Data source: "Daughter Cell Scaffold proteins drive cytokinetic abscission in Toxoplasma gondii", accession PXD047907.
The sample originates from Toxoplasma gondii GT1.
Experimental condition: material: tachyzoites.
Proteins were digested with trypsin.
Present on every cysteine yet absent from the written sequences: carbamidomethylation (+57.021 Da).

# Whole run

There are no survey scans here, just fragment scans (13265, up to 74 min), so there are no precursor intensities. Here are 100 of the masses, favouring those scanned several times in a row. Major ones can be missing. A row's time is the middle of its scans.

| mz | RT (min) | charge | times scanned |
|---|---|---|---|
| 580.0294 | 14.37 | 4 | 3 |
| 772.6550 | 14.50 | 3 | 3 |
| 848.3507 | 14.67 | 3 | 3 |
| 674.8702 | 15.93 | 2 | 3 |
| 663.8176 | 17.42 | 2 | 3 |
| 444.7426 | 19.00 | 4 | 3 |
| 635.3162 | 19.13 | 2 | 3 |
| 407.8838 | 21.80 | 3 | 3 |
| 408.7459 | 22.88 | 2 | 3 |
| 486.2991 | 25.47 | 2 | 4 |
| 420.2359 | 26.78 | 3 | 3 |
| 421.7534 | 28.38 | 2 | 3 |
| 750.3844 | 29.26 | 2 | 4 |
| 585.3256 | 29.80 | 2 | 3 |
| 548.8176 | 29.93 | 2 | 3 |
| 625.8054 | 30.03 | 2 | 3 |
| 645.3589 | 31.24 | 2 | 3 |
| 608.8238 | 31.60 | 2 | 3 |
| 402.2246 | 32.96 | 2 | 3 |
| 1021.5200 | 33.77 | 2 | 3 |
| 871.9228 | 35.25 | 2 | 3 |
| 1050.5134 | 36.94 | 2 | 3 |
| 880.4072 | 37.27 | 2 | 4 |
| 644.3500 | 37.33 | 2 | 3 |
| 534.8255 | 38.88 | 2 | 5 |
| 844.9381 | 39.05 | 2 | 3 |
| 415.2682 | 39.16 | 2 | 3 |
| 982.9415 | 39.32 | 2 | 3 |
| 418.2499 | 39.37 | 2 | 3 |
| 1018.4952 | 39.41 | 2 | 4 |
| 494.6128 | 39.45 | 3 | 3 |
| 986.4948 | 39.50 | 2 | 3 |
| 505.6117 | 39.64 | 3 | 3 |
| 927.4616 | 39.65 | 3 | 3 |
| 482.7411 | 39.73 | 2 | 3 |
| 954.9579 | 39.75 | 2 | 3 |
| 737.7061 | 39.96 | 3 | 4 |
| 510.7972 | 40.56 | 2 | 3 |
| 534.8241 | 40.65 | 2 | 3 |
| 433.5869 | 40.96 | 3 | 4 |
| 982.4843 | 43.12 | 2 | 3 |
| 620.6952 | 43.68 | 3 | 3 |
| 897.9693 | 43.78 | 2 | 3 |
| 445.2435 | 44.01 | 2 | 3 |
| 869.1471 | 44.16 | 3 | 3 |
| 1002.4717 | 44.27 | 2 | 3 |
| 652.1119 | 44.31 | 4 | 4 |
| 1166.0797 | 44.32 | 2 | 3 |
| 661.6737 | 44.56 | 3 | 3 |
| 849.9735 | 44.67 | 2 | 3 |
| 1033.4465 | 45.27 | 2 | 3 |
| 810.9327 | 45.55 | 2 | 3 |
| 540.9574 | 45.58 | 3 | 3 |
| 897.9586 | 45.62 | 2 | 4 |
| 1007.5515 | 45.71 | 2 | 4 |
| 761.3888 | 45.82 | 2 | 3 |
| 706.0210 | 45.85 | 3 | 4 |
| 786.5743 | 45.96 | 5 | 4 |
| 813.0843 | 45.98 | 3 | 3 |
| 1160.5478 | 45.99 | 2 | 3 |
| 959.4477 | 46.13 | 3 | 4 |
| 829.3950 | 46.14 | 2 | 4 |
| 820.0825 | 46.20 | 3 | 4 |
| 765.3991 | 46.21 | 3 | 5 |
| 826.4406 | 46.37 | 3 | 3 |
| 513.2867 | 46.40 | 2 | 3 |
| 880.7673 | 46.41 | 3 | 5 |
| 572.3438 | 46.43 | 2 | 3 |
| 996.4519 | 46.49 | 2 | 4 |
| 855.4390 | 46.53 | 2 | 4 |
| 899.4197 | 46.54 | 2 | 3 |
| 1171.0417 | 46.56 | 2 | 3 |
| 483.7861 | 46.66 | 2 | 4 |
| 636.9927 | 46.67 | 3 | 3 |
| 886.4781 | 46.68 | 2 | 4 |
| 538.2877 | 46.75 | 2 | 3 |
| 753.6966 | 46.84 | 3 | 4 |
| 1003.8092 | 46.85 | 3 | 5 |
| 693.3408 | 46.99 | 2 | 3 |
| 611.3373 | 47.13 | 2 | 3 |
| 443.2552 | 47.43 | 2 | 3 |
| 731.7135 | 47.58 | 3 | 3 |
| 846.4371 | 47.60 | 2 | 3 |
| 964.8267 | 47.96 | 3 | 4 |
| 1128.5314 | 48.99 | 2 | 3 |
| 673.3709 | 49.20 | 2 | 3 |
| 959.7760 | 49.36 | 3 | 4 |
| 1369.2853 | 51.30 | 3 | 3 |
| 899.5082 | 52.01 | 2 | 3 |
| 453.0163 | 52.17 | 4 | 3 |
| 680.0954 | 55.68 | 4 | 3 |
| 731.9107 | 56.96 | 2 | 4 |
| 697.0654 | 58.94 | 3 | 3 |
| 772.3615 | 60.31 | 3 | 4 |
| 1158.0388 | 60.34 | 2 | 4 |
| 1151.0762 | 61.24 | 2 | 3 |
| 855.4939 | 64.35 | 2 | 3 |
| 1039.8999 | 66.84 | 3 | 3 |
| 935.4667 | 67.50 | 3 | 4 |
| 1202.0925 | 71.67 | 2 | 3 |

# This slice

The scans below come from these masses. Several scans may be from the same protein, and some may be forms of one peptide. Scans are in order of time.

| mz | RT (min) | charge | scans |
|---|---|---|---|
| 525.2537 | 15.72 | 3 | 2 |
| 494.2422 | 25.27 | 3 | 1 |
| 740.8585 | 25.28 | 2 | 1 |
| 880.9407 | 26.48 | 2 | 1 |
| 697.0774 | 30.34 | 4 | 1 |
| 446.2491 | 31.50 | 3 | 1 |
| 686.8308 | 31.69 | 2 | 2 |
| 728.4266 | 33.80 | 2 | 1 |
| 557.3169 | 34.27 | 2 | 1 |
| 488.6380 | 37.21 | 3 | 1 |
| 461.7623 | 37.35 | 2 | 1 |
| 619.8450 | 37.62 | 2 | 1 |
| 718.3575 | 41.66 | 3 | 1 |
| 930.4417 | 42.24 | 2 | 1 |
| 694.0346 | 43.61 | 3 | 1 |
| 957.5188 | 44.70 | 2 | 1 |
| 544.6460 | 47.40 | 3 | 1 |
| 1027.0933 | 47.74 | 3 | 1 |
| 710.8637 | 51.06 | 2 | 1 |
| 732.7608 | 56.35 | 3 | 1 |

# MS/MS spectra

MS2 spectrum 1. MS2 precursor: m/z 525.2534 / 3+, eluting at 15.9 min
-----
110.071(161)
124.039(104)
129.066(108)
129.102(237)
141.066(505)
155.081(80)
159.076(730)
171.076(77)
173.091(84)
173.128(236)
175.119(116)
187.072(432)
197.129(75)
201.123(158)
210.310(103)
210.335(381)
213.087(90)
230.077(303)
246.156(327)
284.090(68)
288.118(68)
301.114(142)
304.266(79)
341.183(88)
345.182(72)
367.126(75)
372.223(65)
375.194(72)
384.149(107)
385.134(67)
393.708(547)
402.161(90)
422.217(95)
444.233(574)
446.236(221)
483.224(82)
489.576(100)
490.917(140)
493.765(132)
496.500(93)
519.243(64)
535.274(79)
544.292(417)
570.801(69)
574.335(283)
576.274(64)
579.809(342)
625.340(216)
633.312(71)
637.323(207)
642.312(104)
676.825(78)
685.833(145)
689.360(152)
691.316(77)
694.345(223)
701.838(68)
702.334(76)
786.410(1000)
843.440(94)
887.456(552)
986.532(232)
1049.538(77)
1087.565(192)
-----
Possible peptides:
- GENDATVTPDKAEAR, probability 0.99
Peaks accounted for: 786.410 -> y(7) | 159.076 -> a(2) | 444.233 -> y(8) 2+ | 887.456 -> y(8) | 393.708 -> y(7) 2+ | 187.072 -> b(2) | 544.292 -> y(10) 2+ | 579.809 -> y(11) 2+ | 246.156 -> y(2) | 230.077 -> internal ND | 574.335 -> y(5) | 173.128 -> internal TV-CO | 986.532 -> y(9) | 694.345 -> y(13) 2+ | 446.236 -> y(4) | 637.323 -> y(12) 2+ | 1087.565 -> y(10) | 201.123 -> internal TV | 689.360 -> y(6) | 685.833 -> y(13)-NH3 2+ | 301.114 -> b(3) | 493.765 -> y(9) 2+ | 175.119 -> y(1) | 213.087 -> internal PD | 402.161 -> internal NDAT | 341.183 -> internal PDK | 173.091 -> internal AT | 155.081 -> internal AT-H2O | 691.316 -> b(14)-H2O 2+ | 375.194 -> y(3) | 345.182 -> y(6) 2+ | 570.801 -> y(11)-H2O 2+ | 284.090 -> b(3)-NH3 | 288.118 -> internal DAT

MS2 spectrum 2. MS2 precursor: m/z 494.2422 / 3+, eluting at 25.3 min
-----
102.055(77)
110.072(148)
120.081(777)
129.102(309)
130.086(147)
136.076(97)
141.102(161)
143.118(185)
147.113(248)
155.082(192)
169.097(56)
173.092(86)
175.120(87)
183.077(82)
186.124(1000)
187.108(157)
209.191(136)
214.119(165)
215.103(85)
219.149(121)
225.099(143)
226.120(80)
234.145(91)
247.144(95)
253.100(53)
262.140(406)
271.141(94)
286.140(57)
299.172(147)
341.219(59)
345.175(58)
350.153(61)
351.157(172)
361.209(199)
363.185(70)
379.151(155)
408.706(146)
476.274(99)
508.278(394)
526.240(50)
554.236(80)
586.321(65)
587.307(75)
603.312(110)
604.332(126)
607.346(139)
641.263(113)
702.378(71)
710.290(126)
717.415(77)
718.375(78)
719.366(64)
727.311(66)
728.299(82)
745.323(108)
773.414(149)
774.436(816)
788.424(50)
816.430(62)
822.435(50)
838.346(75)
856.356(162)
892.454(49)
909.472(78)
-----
Possible peptides:
- EAFSHSSQVFVDK, probability 0.99
Peaks accounted for: 120.081 -> imm. F | 262.140 -> y(2) | 508.278 -> y(4) | 129.102 -> y(1)-H2O | 147.113 -> y(1) | 361.209 -> y(3) | 856.356 -> b(8)-H2O | 110.072 -> imm. H | 130.086 -> y(1)-NH3 | 607.346 -> y(5) | 641.263 -> b(6)-H2O | 173.092 -> a(2) | 183.077 -> b(2)-H2O | 728.299 -> b(7)-H2O | 554.236 -> b(5)-H2O | 909.472 -> y(8) | 718.375 -> y(6)-NH3 | 102.055 -> a(1) | 822.435 -> y(7) | 892.454 -> y(8)-NH3

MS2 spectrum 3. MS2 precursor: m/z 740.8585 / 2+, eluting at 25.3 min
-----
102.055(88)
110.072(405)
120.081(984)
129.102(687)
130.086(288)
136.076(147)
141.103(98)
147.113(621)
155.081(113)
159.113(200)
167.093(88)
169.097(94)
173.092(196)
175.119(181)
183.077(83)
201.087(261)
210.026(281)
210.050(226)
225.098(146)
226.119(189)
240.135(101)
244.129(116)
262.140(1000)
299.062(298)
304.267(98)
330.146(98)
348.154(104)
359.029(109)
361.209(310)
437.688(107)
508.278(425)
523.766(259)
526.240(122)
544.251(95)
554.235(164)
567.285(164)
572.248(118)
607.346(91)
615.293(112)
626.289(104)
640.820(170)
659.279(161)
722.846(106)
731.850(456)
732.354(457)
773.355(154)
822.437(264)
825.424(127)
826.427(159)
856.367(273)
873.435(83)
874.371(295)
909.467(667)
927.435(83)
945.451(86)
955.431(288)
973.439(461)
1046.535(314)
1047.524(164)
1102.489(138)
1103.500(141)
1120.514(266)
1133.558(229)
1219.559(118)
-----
Same neutral mass as scan 2, at another charge and at about the same time. The peaks in common include that scan's y(1), y(2), y(3), y(4), y(5), y(7) and y(8).
Possible peptides:
- EAFSHSSQVFVDK, probability 0.99
Peaks accounted for: 262.140 -> y(2) | 120.081 -> imm. F | 129.102 -> y(1)-H2O | 909.467 -> y(8) | 147.113 -> y(1) | 973.439 -> b(9) | 732.354 -> precursor-H2O 2+ isotope | 731.850 -> precursor-H2O 2+ | 508.278 -> y(4) | 110.072 -> imm. H | 1046.535 -> y(9) | 361.209 -> y(3) | 874.371 -> b(8) | 130.086 -> y(1)-NH3 | 955.431 -> b(9)-H2O | 856.367 -> b(8)-H2O | 1120.514 -> b(10) | 822.437 -> y(7) | 201.087 -> b(2) | 523.766 -> y(9) 2+ | 1133.558 -> y(10) | 173.092 -> a(2) | 640.820 -> y(11) 2+ | 567.285 -> y(10) 2+ | 554.235 -> b(5)-H2O | 659.279 -> b(6) | 225.098 -> internal SH | 1103.500 -> b(10)-H2O isotope | 1102.489 -> b(10)-H2O | 572.248 -> b(5) | 244.129 -> y(2)-H2O | 437.688 -> b(8) 2+ | 348.154 -> b(3) | 330.146 -> b(6) 2+ | 544.251 -> a(5) | 607.346 -> y(5) | 102.055 -> a(1) | 183.077 -> b(2)-H2O

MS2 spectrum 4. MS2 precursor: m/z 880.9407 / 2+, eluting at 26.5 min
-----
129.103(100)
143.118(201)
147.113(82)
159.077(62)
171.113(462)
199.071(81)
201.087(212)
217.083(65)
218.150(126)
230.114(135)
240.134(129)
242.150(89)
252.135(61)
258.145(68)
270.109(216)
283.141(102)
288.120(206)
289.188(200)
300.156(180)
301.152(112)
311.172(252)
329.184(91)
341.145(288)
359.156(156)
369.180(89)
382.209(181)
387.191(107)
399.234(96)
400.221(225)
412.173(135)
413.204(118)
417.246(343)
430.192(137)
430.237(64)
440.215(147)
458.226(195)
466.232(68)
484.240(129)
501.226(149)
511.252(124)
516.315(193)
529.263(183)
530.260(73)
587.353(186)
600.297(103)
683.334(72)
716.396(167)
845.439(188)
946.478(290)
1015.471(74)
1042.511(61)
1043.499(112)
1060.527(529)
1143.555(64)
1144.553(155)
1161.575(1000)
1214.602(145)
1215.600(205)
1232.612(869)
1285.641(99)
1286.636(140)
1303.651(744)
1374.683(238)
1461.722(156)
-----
Possible peptides:
- VAESAAATNTEEAVQAAK, probability 0.99
Peaks accounted for: 1161.575 -> y(11) | 1232.612 -> y(12) | 1303.651 -> y(13) | 1060.527 -> y(10) | 171.113 -> b(2) | 417.246 -> y(4) | 946.478 -> y(9) | 1374.683 -> y(14) | 400.221 -> y(4)-NH3 | 270.109 -> internal AES-H2O | 201.087 -> internal AE | 288.120 -> internal AES | 1215.600 -> y(12)-H2O isotope | 143.118 -> a(2) | 289.188 -> y(3) | 458.226 -> b(5) | 516.315 -> y(5) | 845.439 -> y(8) | 587.353 -> y(6) | 529.263 -> b(6) | 300.156 -> b(3) | 716.396 -> y(7) | 1461.722 -> y(15) | 359.156 -> internal AESA | 1144.553 -> y(11)-NH3 | 440.215 -> b(5)-H2O | 1214.602 -> y(12)-H2O | 1286.636 -> y(13)-NH3 | 230.114 -> internal SAA | 218.150 -> y(2) | 511.252 -> b(6)-H2O | 301.152 -> internal SAAA | 1043.499 -> y(10)-NH3 | 387.191 -> b(4) | 600.297 -> b(7) | 129.103 -> y(1)-H2O | 1285.641 -> y(13)-H2O | 399.234 -> y(4)-H2O | 369.180 -> b(4)-H2O | 147.113 -> y(1) | 199.071 -> internal ES-H2O | 683.334 -> b(8)-H2O | 217.083 -> internal ES | 1143.555 -> y(11)-H2O | 159.077 -> internal SA | 1042.511 -> y(10)-H2O

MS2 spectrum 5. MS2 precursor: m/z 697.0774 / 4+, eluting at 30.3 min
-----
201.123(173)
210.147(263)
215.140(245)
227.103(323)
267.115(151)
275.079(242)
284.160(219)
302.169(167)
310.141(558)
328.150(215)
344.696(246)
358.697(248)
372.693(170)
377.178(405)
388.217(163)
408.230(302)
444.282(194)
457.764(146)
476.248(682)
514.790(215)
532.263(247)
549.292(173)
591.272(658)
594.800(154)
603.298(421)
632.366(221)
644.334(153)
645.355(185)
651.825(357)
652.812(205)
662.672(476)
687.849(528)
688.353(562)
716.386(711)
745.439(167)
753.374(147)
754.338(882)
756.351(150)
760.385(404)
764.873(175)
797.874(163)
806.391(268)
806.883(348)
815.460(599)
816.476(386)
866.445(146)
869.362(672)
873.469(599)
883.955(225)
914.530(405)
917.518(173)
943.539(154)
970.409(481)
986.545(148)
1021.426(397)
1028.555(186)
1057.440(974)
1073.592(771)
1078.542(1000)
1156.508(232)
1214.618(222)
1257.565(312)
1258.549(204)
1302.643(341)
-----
Possible peptides:
- SLGHHAIVVNCNPETVSTDYDVSDR, probability 0.99
Peaks accounted for: 1057.440 -> y(9) | 754.338 -> y(6) | 716.386 -> b(7) | 476.248 -> y(4) | 869.362 -> y(7) | 591.272 -> y(5) | 815.460 -> b(8) | 310.141 -> internal PET-H2O | 970.409 -> y(8) | 603.298 -> b(6) | 377.178 -> y(3) | 914.530 -> b(9) | 651.825 -> b(12) 2+ | 806.883 -> b(15)-NH3 2+ | 1302.643 -> b(12) | 227.103 -> internal PE | 1257.565 -> y(11) | 408.230 -> b(8) 2+ | 806.391 -> b(15)-H2O 2+ | 358.697 -> b(7) 2+ | 532.263 -> b(5) | 275.079 -> internal NC | 1156.508 -> y(10) | 514.790 -> b(10) 2+ | 328.150 -> internal PET | 1028.555 -> b(10) | 764.873 -> b(14) 2+ | 201.123 -> b(2) | 594.800 -> b(11) 2+ | 756.351 -> b(14)-NH3 2+ | 457.764 -> b(9) 2+

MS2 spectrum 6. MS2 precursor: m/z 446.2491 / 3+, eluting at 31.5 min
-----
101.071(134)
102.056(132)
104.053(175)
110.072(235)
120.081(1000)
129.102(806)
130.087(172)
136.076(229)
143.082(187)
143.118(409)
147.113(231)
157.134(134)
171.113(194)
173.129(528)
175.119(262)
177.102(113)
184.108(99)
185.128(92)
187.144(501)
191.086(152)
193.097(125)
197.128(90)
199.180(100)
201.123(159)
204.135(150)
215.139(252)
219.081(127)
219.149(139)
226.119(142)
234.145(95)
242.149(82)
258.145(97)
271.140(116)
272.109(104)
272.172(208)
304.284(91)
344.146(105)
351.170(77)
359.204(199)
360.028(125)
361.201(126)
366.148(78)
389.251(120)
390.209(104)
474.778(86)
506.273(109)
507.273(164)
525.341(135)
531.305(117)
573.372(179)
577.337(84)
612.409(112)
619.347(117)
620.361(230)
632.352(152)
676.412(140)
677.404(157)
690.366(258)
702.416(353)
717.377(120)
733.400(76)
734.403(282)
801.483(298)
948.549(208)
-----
Possible peptides:
- VASMFVEALNKK, probability 0.99
Peaks accounted for: 120.081 -> imm. F | 129.102 -> y(1)-H2O | 143.118 -> a(2) | 702.416 -> y(6) | 801.483 -> y(7) | 147.113 -> y(1) | 948.549 -> y(8) | 171.113 -> b(2) | 573.372 -> y(5) | 104.053 -> imm. M | 130.087 -> y(1)-NH3 | 102.056 -> imm. E | 389.251 -> y(3) | 258.145 -> b(3) | 474.778 -> y(8) 2+ | 366.148 -> internal SMF

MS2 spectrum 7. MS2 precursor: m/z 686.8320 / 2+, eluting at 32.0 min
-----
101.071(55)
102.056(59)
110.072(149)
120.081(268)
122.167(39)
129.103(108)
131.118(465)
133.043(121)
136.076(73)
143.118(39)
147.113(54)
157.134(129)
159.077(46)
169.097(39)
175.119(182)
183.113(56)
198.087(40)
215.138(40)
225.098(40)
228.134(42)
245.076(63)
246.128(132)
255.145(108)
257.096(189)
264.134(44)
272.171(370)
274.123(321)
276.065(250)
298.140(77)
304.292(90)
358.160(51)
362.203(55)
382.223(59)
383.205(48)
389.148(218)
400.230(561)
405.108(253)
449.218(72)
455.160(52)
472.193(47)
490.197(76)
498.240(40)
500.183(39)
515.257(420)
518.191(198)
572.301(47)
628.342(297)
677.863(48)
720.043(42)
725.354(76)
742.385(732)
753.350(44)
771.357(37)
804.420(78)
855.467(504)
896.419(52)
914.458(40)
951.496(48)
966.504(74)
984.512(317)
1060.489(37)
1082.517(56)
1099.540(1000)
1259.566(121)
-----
Possible peptides:
- LCDELNIDQPR, probability 0.99
Peaks accounted for: 1099.540 -> y(9) | 742.385 -> y(6) | 400.230 -> y(3) | 855.467 -> y(7) | 515.257 -> y(4) | 272.171 -> y(2) | 274.123 -> b(2) | 984.512 -> y(8) | 628.342 -> y(5) | 405.108 -> internal CDE | 276.065 -> internal CD | 389.148 -> b(3) | 518.191 -> b(4) | 175.119 -> y(1) | 246.128 -> a(2) | 133.043 -> imm. C(cam) | 1259.566 -> y(10) | 255.145 -> y(2)-NH3 | 725.354 -> y(6)-NH3 | 490.197 -> a(4) | 966.504 -> y(8)-H2O | 245.076 -> internal DE | 102.056 -> imm. E | 1082.517 -> y(9)-NH3 | 101.071 -> imm. Q | 358.160 -> internal DEL | 383.205 -> y(3)-NH3 | 228.134 -> internal LN | 500.183 -> b(4)-H2O

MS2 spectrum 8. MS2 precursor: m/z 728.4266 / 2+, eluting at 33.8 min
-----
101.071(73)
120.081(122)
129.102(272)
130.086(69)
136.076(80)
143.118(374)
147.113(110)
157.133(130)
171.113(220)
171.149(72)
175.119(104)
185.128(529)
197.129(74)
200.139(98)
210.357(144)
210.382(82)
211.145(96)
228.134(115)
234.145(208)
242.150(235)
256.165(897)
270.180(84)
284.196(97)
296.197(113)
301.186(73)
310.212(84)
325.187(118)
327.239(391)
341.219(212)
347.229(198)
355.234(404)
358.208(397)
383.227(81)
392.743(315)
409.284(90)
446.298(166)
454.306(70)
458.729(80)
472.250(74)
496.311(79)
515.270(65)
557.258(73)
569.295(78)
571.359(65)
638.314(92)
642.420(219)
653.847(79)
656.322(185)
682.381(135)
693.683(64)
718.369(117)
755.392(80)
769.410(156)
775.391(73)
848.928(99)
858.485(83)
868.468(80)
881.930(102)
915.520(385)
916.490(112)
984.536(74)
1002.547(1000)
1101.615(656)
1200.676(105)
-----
Possible peptides:
- IAAVVSGESPVVISK, probability 0.99
Peaks accounted for: 1002.547 -> y(10) | 256.165 -> b(3) | 1101.615 -> y(11) | 185.128 -> b(2) | 355.234 -> b(4) | 327.239 -> a(4) | 915.520 -> y(9) | 143.118 -> internal AV-CO | 129.102 -> y(1)-H2O | 242.150 -> internal AAV | 171.113 -> internal AV | 642.420 -> y(6) | 341.219 -> internal AAVV | 234.145 -> y(2) | 347.229 -> y(3) | 446.298 -> y(4) | 157.133 -> a(2) | 296.197 -> internal PVV | 147.113 -> y(1) | 1200.676 -> y(12) | 409.284 -> internal PVVI | 270.180 -> internal AVV | 383.227 -> internal SPVV | 496.311 -> internal PVVIS | 197.129 -> internal PV | 984.536 -> y(10)-H2O | 454.306 -> b(5) | 130.086 -> y(1)-NH3

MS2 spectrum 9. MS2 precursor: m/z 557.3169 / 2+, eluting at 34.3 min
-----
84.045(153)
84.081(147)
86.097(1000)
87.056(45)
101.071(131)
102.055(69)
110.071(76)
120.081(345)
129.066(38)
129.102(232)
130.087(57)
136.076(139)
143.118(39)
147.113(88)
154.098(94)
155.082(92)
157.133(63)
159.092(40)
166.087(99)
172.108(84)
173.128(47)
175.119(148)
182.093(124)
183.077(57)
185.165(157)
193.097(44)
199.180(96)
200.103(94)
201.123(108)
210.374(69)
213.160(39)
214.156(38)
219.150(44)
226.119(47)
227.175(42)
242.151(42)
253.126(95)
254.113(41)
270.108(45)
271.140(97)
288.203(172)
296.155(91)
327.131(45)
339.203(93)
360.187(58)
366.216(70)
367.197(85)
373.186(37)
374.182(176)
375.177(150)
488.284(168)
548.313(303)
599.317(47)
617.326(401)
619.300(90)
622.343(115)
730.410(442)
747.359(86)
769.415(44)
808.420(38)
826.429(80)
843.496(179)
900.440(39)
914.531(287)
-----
Possible peptides:
- QAALLEAELR, probability 0.99
Peaks accounted for: 86.097 -> imm. L/I | 730.410 -> y(6) | 617.326 -> y(5) | 548.313 -> precursor-H2O 2+ | 914.531 -> y(8) | 843.496 -> y(7) | 288.203 -> y(2) | 488.284 -> y(4) | 84.045 -> imm. E-H2O | 175.119 -> y(1) | 101.071 -> a(1) | 182.093 -> b(2)-H2O | 271.140 -> b(3) | 199.180 -> internal LL-CO | 200.103 -> b(2) | 367.197 -> b(4)-NH3 | 172.108 -> a(2) | 826.429 -> b(8) | 366.216 -> b(4)-H2O | 102.055 -> imm. E | 183.077 -> b(2)-NH3 | 599.317 -> y(5)-H2O | 227.175 -> internal LL | 254.113 -> b(3)-NH3 | 808.420 -> b(8)-H2O

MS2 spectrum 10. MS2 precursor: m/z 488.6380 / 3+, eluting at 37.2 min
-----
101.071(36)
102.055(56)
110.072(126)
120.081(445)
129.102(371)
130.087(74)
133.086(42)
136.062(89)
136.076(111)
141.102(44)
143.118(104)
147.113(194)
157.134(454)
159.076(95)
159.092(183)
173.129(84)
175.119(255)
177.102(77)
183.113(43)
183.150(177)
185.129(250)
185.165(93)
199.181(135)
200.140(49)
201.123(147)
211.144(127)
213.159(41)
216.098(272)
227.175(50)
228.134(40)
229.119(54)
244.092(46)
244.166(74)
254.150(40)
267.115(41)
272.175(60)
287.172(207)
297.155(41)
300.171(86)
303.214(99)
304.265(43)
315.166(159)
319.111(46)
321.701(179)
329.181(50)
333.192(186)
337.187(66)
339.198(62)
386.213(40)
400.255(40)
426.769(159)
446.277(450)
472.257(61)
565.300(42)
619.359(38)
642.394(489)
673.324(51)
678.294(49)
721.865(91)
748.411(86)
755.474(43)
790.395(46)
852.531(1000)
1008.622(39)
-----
Possible peptides:
- ALISAGVPLPLEKR, probability 0.99
Peaks accounted for: 852.531 -> y(7) | 642.394 -> y(5) | 157.134 -> a(2) | 216.098 -> internal SAG | 175.119 -> y(1) | 185.129 -> b(2) | 321.701 -> y(5) 2+ | 315.166 -> internal SAGV | 426.769 -> y(7) 2+ | 303.214 -> y(2) | 102.055 -> imm. E | 329.181 -> internal ISAG | 755.474 -> y(6) | 228.134 -> internal AGV | 254.150 -> internal GVP | 1008.622 -> y(9)

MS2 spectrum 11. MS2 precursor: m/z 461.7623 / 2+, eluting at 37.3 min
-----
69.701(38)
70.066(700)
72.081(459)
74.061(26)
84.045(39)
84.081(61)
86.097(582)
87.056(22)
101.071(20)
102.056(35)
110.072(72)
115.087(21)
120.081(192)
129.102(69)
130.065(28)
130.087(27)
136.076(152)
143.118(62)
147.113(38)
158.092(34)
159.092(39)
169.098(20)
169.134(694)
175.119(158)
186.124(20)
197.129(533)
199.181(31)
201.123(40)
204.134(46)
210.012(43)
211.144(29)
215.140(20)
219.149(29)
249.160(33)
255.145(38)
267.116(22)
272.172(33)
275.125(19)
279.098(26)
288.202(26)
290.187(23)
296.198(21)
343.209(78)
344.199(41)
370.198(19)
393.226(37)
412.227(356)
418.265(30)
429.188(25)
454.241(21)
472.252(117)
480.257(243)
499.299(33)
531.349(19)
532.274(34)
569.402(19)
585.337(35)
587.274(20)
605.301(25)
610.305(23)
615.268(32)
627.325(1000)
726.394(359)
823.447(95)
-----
Possible peptides:
- VPVFSFAR, probability 0.99
Peaks accounted for: 627.325 -> y(5) | 70.066 -> imm. P | 169.134 -> a(2) | 197.129 -> b(2) | 72.081 -> imm. V | 726.394 -> y(6) | 412.227 -> y(7) 2+ | 480.257 -> y(4) | 120.081 -> imm. F | 175.119 -> y(1) | 823.447 -> y(7) | 344.199 -> internal PVF | 393.226 -> y(3) | 158.092 -> y(1)-NH3 | 610.305 -> y(5)-NH3 | 296.198 -> b(3)

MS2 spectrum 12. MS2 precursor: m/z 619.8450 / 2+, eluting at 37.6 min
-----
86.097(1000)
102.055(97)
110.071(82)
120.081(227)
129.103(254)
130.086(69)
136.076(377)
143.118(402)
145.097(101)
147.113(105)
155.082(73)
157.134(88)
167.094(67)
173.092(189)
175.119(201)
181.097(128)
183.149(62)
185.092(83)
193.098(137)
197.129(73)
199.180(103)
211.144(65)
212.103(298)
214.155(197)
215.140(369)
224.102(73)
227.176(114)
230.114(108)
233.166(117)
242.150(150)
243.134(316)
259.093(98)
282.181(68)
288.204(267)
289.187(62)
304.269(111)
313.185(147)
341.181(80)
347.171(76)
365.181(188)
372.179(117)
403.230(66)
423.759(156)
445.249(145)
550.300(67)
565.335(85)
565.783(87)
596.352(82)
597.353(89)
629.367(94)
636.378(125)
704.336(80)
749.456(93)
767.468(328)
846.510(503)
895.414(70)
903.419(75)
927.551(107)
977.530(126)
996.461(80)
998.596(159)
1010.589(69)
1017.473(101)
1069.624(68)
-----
Possible peptides:
- ATGYPLAYIAAK, probability 0.99
Peaks accounted for: 86.097 -> imm. L/I | 846.510 -> y(8) | 136.076 -> imm. Y | 212.103 -> b(3)-H2O | 129.103 -> y(1)-H2O | 173.092 -> b(2) | 423.759 -> y(8) 2+ | 636.378 -> y(6) | 230.114 -> b(3) | 147.113 -> y(1) | 145.097 -> a(2) | 629.367 -> internal PLAYIA | 749.456 -> y(7) | 565.335 -> y(5) | 155.082 -> b(2)-H2O | 130.086 -> y(1)-NH3 | 282.181 -> internal PLA | 289.187 -> y(3)

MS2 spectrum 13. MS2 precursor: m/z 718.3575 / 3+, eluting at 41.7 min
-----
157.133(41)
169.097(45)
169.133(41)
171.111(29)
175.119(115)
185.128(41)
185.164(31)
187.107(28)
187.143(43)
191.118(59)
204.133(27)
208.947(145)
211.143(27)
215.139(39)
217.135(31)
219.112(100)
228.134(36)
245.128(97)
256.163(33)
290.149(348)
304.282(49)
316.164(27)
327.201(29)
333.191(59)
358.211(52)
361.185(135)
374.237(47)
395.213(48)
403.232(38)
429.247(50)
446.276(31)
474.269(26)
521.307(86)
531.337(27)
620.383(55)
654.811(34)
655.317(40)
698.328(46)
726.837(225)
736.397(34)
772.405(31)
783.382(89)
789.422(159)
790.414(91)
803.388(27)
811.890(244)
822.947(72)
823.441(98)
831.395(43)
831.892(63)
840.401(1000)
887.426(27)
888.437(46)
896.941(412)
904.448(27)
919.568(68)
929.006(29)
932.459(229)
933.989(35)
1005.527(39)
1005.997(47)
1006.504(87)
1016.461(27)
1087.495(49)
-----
Possible peptides:
- AAFALGGLGSGFAEDEETVRR, probability 0.99
Peaks accounted for: 840.401 -> y(16) 2+ | 896.941 -> y(17) 2+ | 290.149 -> b(3) | 811.890 -> y(15) 2+ | 932.459 -> y(18) 2+ | 726.837 -> y(13) 2+ | 789.422 -> y(6) | 361.185 -> b(4) | 175.119 -> y(1) | 219.112 -> internal AF | 783.382 -> y(14) 2+ | 1006.504 -> y(19) 2+ isotope | 831.892 -> y(16)-NH3 2+ | 191.118 -> internal AF-CO | 333.191 -> a(4) | 1087.495 -> y(9)-NH3 | 395.213 -> y(6) 2+ | 1005.997 -> y(19) 2+ | 698.328 -> y(12) 2+ | 888.437 -> y(17)-NH3 2+ | 831.395 -> y(16)-H2O 2+ | 157.133 -> internal AL-CO | 185.128 -> internal AL | 655.317 -> y(11) 2+ isotope | 403.232 -> internal AFAL | 228.134 -> internal LGG | 654.811 -> y(11) 2+ | 446.276 -> a(5) | 171.111 -> internal LG | 904.448 -> y(7) | 1016.461 -> y(8)-NH3 | 531.337 -> y(4) | 887.426 -> y(7)-NH3 | 474.269 -> b(5)

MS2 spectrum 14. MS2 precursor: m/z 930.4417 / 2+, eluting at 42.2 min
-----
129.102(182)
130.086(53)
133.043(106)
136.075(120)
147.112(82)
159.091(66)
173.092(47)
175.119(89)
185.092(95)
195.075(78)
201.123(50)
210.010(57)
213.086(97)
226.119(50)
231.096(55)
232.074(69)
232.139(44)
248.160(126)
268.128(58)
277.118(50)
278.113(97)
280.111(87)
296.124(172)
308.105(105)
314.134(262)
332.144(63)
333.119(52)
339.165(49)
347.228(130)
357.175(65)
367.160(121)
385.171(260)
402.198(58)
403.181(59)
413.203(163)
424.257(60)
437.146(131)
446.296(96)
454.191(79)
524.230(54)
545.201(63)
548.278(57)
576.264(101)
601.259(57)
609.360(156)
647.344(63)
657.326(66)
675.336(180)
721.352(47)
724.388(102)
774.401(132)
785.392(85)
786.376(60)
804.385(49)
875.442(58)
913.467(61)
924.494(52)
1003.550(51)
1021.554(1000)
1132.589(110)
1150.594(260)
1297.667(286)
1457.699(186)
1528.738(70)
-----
Possible peptides:
- ETTACFEPSLDYVVTK, probability 0.99
Peaks accounted for: 1021.554 -> y(9) | 1297.667 -> y(11) | 314.134 -> b(3)-H2O | 385.171 -> b(4)-H2O | 1150.594 -> y(10) | 1457.699 -> y(12) | 129.102 -> y(1)-H2O | 675.336 -> internal PSLDYV | 413.203 -> internal PSLD | 609.360 -> y(5) | 437.146 -> internal CFE | 347.228 -> y(3) | 248.160 -> y(2) | 136.075 -> imm. Y | 1132.589 -> y(10)-H2O | 133.043 -> imm. C(cam) | 308.105 -> internal CF | 724.388 -> y(6) | 576.264 -> internal PSLDY | 213.086 -> b(2)-H2O | 446.296 -> y(4) | 185.092 -> internal PS | 280.111 -> internal CF-CO | 147.112 -> y(1) | 1528.738 -> y(13) | 232.074 -> internal AC | 545.201 -> b(5)-H2O | 332.144 -> b(3) | 403.181 -> b(4) | 231.096 -> b(2) | 130.086 -> y(1)-NH3 | 924.494 -> y(8) | 1003.550 -> y(9)-H2O | 277.118 -> internal FE | 201.123 -> internal SL | 173.092 -> internal TA

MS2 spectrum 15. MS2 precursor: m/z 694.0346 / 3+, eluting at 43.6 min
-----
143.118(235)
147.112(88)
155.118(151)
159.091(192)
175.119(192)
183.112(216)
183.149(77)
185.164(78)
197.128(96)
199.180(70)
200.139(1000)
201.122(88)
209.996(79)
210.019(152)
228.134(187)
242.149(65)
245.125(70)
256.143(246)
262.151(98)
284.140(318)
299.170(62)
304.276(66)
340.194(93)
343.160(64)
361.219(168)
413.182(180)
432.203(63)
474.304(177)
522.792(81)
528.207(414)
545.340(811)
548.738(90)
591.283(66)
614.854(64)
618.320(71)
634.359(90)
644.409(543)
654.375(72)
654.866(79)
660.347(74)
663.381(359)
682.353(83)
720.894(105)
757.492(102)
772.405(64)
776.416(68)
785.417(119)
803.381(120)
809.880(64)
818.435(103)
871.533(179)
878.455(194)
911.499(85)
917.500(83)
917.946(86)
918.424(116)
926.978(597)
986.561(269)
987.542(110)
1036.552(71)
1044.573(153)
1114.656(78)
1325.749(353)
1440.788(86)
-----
Possible peptides:
- NLPWEDPNKDNLVALVSR, probability 0.99
Peaks accounted for: 200.139 -> a(2) | 545.340 -> y(5) | 926.978 -> y(16) 2+ | 644.409 -> y(6) | 528.207 -> internal PWED | 663.381 -> y(12) 2+ | 1325.749 -> y(12) | 284.140 -> internal PW | 986.561 -> y(9) | 256.143 -> internal PW-CO | 878.455 -> y(15) 2+ | 175.119 -> y(1) | 159.091 -> imm. W | 228.134 -> b(2) | 413.182 -> internal PWE | 871.533 -> y(8) | 474.304 -> y(4) | 361.219 -> y(3) | 785.417 -> y(14) 2+ | 720.894 -> y(13) 2+ | 757.492 -> y(7) | 262.151 -> y(2) | 1440.788 -> y(13) | 682.353 -> internal PNKDNL | 654.866 -> y(12)-NH3 2+ | 1114.656 -> y(10) | 654.375 -> y(12)-H2O 2+ | 618.320 -> y(16) 3+ | 245.125 -> y(2)-NH3 | 776.416 -> y(14)-H2O 2+ | 343.160 -> internal DNL | 614.854 -> y(11) 2+

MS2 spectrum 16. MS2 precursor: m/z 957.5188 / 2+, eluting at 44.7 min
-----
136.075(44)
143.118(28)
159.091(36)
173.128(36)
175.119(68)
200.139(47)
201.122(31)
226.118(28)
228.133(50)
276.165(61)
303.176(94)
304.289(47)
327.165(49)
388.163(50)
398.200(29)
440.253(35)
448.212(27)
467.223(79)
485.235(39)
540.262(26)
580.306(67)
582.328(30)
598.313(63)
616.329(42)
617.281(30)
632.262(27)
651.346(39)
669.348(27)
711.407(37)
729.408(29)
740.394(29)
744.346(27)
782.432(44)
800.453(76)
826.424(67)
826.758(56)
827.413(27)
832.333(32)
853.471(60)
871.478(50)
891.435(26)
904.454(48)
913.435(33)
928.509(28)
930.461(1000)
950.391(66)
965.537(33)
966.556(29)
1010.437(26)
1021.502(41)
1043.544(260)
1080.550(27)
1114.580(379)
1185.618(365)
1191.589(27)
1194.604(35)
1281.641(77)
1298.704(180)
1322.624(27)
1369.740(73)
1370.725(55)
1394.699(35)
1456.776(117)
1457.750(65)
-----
Possible peptides:
- SGLSLSALAALPSATAAEQR, probability 0.90
Peaks accounted for: 930.461 -> y(9) | 1114.580 -> y(11) | 1185.618 -> y(12) | 1043.544 -> y(10) | 1298.704 -> y(13) | 1456.776 -> y(15) | 303.176 -> y(2) | 800.453 -> b(9) | 1369.740 -> y(14) | 175.119 -> y(1) | 598.313 -> b(7)-H2O | 853.471 -> b(10)-H2O | 871.478 -> b(10) | 327.165 -> b(4)-H2O | 782.432 -> b(9)-H2O | 616.329 -> b(7) | 711.407 -> b(8)-H2O | 173.128 -> internal LS-CO | 440.253 -> b(5)-H2O | 913.435 -> y(9)-NH3 | 201.122 -> internal LS | 966.556 -> b(11)-H2O | 729.408 -> b(8)

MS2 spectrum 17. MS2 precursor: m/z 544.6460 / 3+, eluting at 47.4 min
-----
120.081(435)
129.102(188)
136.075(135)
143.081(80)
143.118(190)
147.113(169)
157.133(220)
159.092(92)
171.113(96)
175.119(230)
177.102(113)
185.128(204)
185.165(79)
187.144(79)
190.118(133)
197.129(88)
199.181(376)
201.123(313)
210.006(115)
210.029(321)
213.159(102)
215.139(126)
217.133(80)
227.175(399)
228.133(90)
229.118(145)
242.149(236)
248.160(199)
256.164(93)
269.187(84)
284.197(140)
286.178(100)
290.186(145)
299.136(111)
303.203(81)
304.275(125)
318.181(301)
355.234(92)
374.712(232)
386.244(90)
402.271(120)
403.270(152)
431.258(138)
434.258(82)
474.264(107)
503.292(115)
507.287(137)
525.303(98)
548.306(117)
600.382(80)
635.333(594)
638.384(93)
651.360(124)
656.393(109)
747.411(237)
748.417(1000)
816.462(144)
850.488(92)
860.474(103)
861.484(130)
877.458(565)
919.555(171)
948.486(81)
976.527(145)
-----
Possible peptides:
- LALGSTLVELSNSVTK, probability 0.99
Peaks accounted for: 748.417 -> y(7) | 635.333 -> y(6) | 877.458 -> y(8) | 242.149 -> internal ALG | 374.712 -> y(7) 2+ | 157.133 -> a(2) | 185.128 -> b(2) | 248.160 -> y(2) | 129.102 -> y(1)-H2O | 147.113 -> y(1) | 976.527 -> y(9) | 816.462 -> precursor 2+ | 548.306 -> y(5) | 656.393 -> b(7) | 525.303 -> b(6)-H2O | 638.384 -> b(7)-H2O | 355.234 -> b(4) | 434.258 -> y(4)

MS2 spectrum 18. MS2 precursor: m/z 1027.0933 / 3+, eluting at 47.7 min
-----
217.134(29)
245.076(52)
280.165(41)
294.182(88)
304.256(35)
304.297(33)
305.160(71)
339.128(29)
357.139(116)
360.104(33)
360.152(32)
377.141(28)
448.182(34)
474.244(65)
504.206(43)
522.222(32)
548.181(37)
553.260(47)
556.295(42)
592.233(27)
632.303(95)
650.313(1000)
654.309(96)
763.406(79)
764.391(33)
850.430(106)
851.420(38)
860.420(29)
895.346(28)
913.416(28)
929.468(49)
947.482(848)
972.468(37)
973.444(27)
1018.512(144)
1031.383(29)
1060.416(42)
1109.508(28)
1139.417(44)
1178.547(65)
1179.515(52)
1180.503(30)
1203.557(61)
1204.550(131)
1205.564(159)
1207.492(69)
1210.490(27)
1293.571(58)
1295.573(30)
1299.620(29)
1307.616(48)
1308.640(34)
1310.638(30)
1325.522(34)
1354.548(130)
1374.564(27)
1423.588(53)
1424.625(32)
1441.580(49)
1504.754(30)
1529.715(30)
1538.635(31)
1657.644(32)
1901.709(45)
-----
Possible peptides:
- AGGFDESVCHFFSTDEDCAPSLPGSDFK, probability 0.99
Peaks accounted for: 650.313 -> y(6) | 947.482 -> y(9) | 1018.512 -> y(10) | 1354.548 -> b(12) | 357.139 -> internal PGSD | 850.430 -> y(8) | 632.303 -> y(6)-H2O | 294.182 -> y(2) | 763.406 -> y(7) | 1207.492 -> b(11) | 1178.547 -> y(11) | 474.244 -> y(9) 2+ | 1293.571 -> y(12) | 1423.588 -> b(13)-H2O | 245.076 -> internal DE | 929.468 -> y(9)-H2O | 1441.580 -> b(13) | 553.260 -> y(5) | 1901.709 -> b(17) | 504.206 -> internal PGSDF | 1060.416 -> b(10) | 448.182 -> b(5) | 360.104 -> internal DED | 1657.644 -> b(15) | 1031.383 -> b(18) 2+ | 592.233 -> internal CHFF

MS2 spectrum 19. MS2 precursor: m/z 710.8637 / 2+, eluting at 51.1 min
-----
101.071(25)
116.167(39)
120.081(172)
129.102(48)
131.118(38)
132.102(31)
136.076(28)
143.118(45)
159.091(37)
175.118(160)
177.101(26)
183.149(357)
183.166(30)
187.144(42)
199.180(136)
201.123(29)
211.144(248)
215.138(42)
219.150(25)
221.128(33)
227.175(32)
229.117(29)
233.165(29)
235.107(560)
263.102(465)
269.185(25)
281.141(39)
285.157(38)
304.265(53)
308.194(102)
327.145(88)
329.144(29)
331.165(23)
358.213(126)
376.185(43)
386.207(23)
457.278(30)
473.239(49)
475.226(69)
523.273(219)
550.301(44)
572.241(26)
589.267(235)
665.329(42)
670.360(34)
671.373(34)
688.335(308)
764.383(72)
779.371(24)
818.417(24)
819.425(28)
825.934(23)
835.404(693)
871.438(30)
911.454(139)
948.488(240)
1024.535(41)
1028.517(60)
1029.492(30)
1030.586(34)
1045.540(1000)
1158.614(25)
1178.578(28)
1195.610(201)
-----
Possible peptides:
- DFLPLFVNANDR, probability 0.99
Peaks accounted for: 1045.540 -> y(9) | 835.404 -> y(7) | 235.107 -> a(2) | 263.102 -> b(2) | 183.149 -> internal LP-CO | 688.335 -> y(6) | 211.144 -> internal LP | 948.488 -> y(8) | 589.267 -> y(5) | 523.273 -> y(9) 2+ | 120.081 -> imm. F | 175.118 -> y(1) | 358.213 -> internal FLP | 475.226 -> y(4) | 1028.517 -> y(9)-NH3 | 473.239 -> b(4) | 376.185 -> b(3) | 285.157 -> internal VNA | 457.278 -> internal PLFV | 572.241 -> y(5)-NH3 | 1158.614 -> y(10)

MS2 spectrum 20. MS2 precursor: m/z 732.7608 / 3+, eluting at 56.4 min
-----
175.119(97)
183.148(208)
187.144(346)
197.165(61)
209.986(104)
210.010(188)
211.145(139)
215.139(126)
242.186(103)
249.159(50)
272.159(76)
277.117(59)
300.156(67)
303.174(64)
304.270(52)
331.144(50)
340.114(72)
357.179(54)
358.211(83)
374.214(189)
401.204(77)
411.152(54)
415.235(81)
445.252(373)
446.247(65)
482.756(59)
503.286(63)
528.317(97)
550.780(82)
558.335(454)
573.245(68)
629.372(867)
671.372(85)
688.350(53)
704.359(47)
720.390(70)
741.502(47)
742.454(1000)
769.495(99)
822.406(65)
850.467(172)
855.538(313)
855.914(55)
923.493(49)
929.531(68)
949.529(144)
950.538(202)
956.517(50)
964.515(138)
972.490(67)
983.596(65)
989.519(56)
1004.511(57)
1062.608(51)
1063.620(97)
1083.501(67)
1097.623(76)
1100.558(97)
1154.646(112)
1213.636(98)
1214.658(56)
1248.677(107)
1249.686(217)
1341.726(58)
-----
Possible peptides:
- KIPIFGICLGNQLLALAAGAR, probability 0.99
Peaks accounted for: 742.454 -> y(8) | 629.372 -> y(7) | 558.335 -> y(6) | 445.252 -> y(5) | 855.538 -> y(9) | 183.148 -> internal IP-CO | 374.214 -> y(4) | 211.145 -> internal IP | 242.186 -> b(2) | 769.495 -> b(7) | 175.119 -> y(1) | 528.317 -> internal PIFGI | 671.372 -> b(12) 2+ | 358.211 -> internal PIF | 415.235 -> internal PIFG | 929.531 -> b(8) | 983.596 -> y(10) | 303.174 -> y(3) | 1341.726 -> b(12) | 688.350 -> internal PIFGIC | 331.144 -> internal GIC | 741.502 -> a(7)
Another precursor seems to contribute: TLGEIVTFVADAVK/2 at m/z 731.91, with 215.139 -> b(2) | 272.159 -> b(3) | 401.204 -> b(4) | 850.467 -> y(8) | 949.529 -> y(9) | 1248.677 -> y(12)

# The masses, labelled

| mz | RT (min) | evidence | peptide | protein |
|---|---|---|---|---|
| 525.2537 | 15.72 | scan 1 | GENDATVTPDKAEAR | Carbamoylphosphate synthetase (S7UPU1) |
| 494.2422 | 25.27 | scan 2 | EAFSHSSQVFVDK | Carbamoylphosphate synthetase (S7UPU1) |
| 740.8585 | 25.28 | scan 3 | EAFSHSSQVFVDK | Carbamoylphosphate synthetase (S7UPU1) |
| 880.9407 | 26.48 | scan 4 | VAESAAATNTEEAVQAAK | Carbamoylphosphate synthetase (S7UPU1) |
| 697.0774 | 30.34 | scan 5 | SLGHHAIVVNCNPETVSTDYDVSDR | Carbamoylphosphate synthetase (S7UPU1) |
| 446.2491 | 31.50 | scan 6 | VASMFVEALNKK | Carbamoylphosphate synthetase (S7UPU1) |
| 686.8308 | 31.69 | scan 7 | LCDELNIDQPR | Carbamoylphosphate synthetase (S7UPU1) |
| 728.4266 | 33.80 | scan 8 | IAAVVSGESPVVISK | Carbamoylphosphate synthetase (S7UPU1) |
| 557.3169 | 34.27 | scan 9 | QAALLEAELR | Carbamoylphosphate synthetase (S7UPU1) |
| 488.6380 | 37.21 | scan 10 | ALISAGVPLPLEKR | Carbamoylphosphate synthetase (S7UPU1) |
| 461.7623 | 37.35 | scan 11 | VPVFSFAR | Carbamoylphosphate synthetase (S7UPU1) |
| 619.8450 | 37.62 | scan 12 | ATGYPLAYIAAK | Carbamoylphosphate synthetase (S7UPU1) |
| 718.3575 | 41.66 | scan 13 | AAFALGGLGSGFAEDEETVRR | Carbamoylphosphate synthetase (S7UPU1) |
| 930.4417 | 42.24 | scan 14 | ETTACFEPSLDYVVTK | Carbamoylphosphate synthetase (S7UPU1) |
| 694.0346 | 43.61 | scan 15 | NLPWEDPNKDNLVALVSR | Carbamoylphosphate synthetase (S7UPU1) |
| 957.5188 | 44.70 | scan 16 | SGLSLSALAALPSATAAEQR | Carbamoylphosphate synthetase (S7UPU1) |
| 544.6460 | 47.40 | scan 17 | LALGSTLVELSNSVTK | Carbamoylphosphate synthetase (S7UPU1) |
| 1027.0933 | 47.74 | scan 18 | AGGFDESVCHFFSTDEDCAPSLPGSDFK | Carbamoylphosphate synthetase (S7UPU1) |
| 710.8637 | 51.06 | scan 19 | DFLPLFVNANDR | Carbamoylphosphate synthetase (S7UPU1) |
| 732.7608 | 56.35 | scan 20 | KIPIFGICLGNQLLALAAGAR | Carbamoylphosphate synthetase (S7UPU1) |

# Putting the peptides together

- Scans 1, 2, 3, 4, 5, 6, 7, 8, 9, 10, 11, 12, 13, 14, 15, 16, 17, 18, 19 and 20: 19 peptides of Carbamoylphosphate synthetase (TGGT1_215260, S7UPU1). These scans cover residues 186-220, 243-260, 350-370, 412-423, 618-635, 645-665, 669-681, 786-829, 877-904, 926-935, 1158-1182, 1248-1258, 1307-1321, 1458-1465, 1497-1510 and 1665-1676 of its 1699 residues.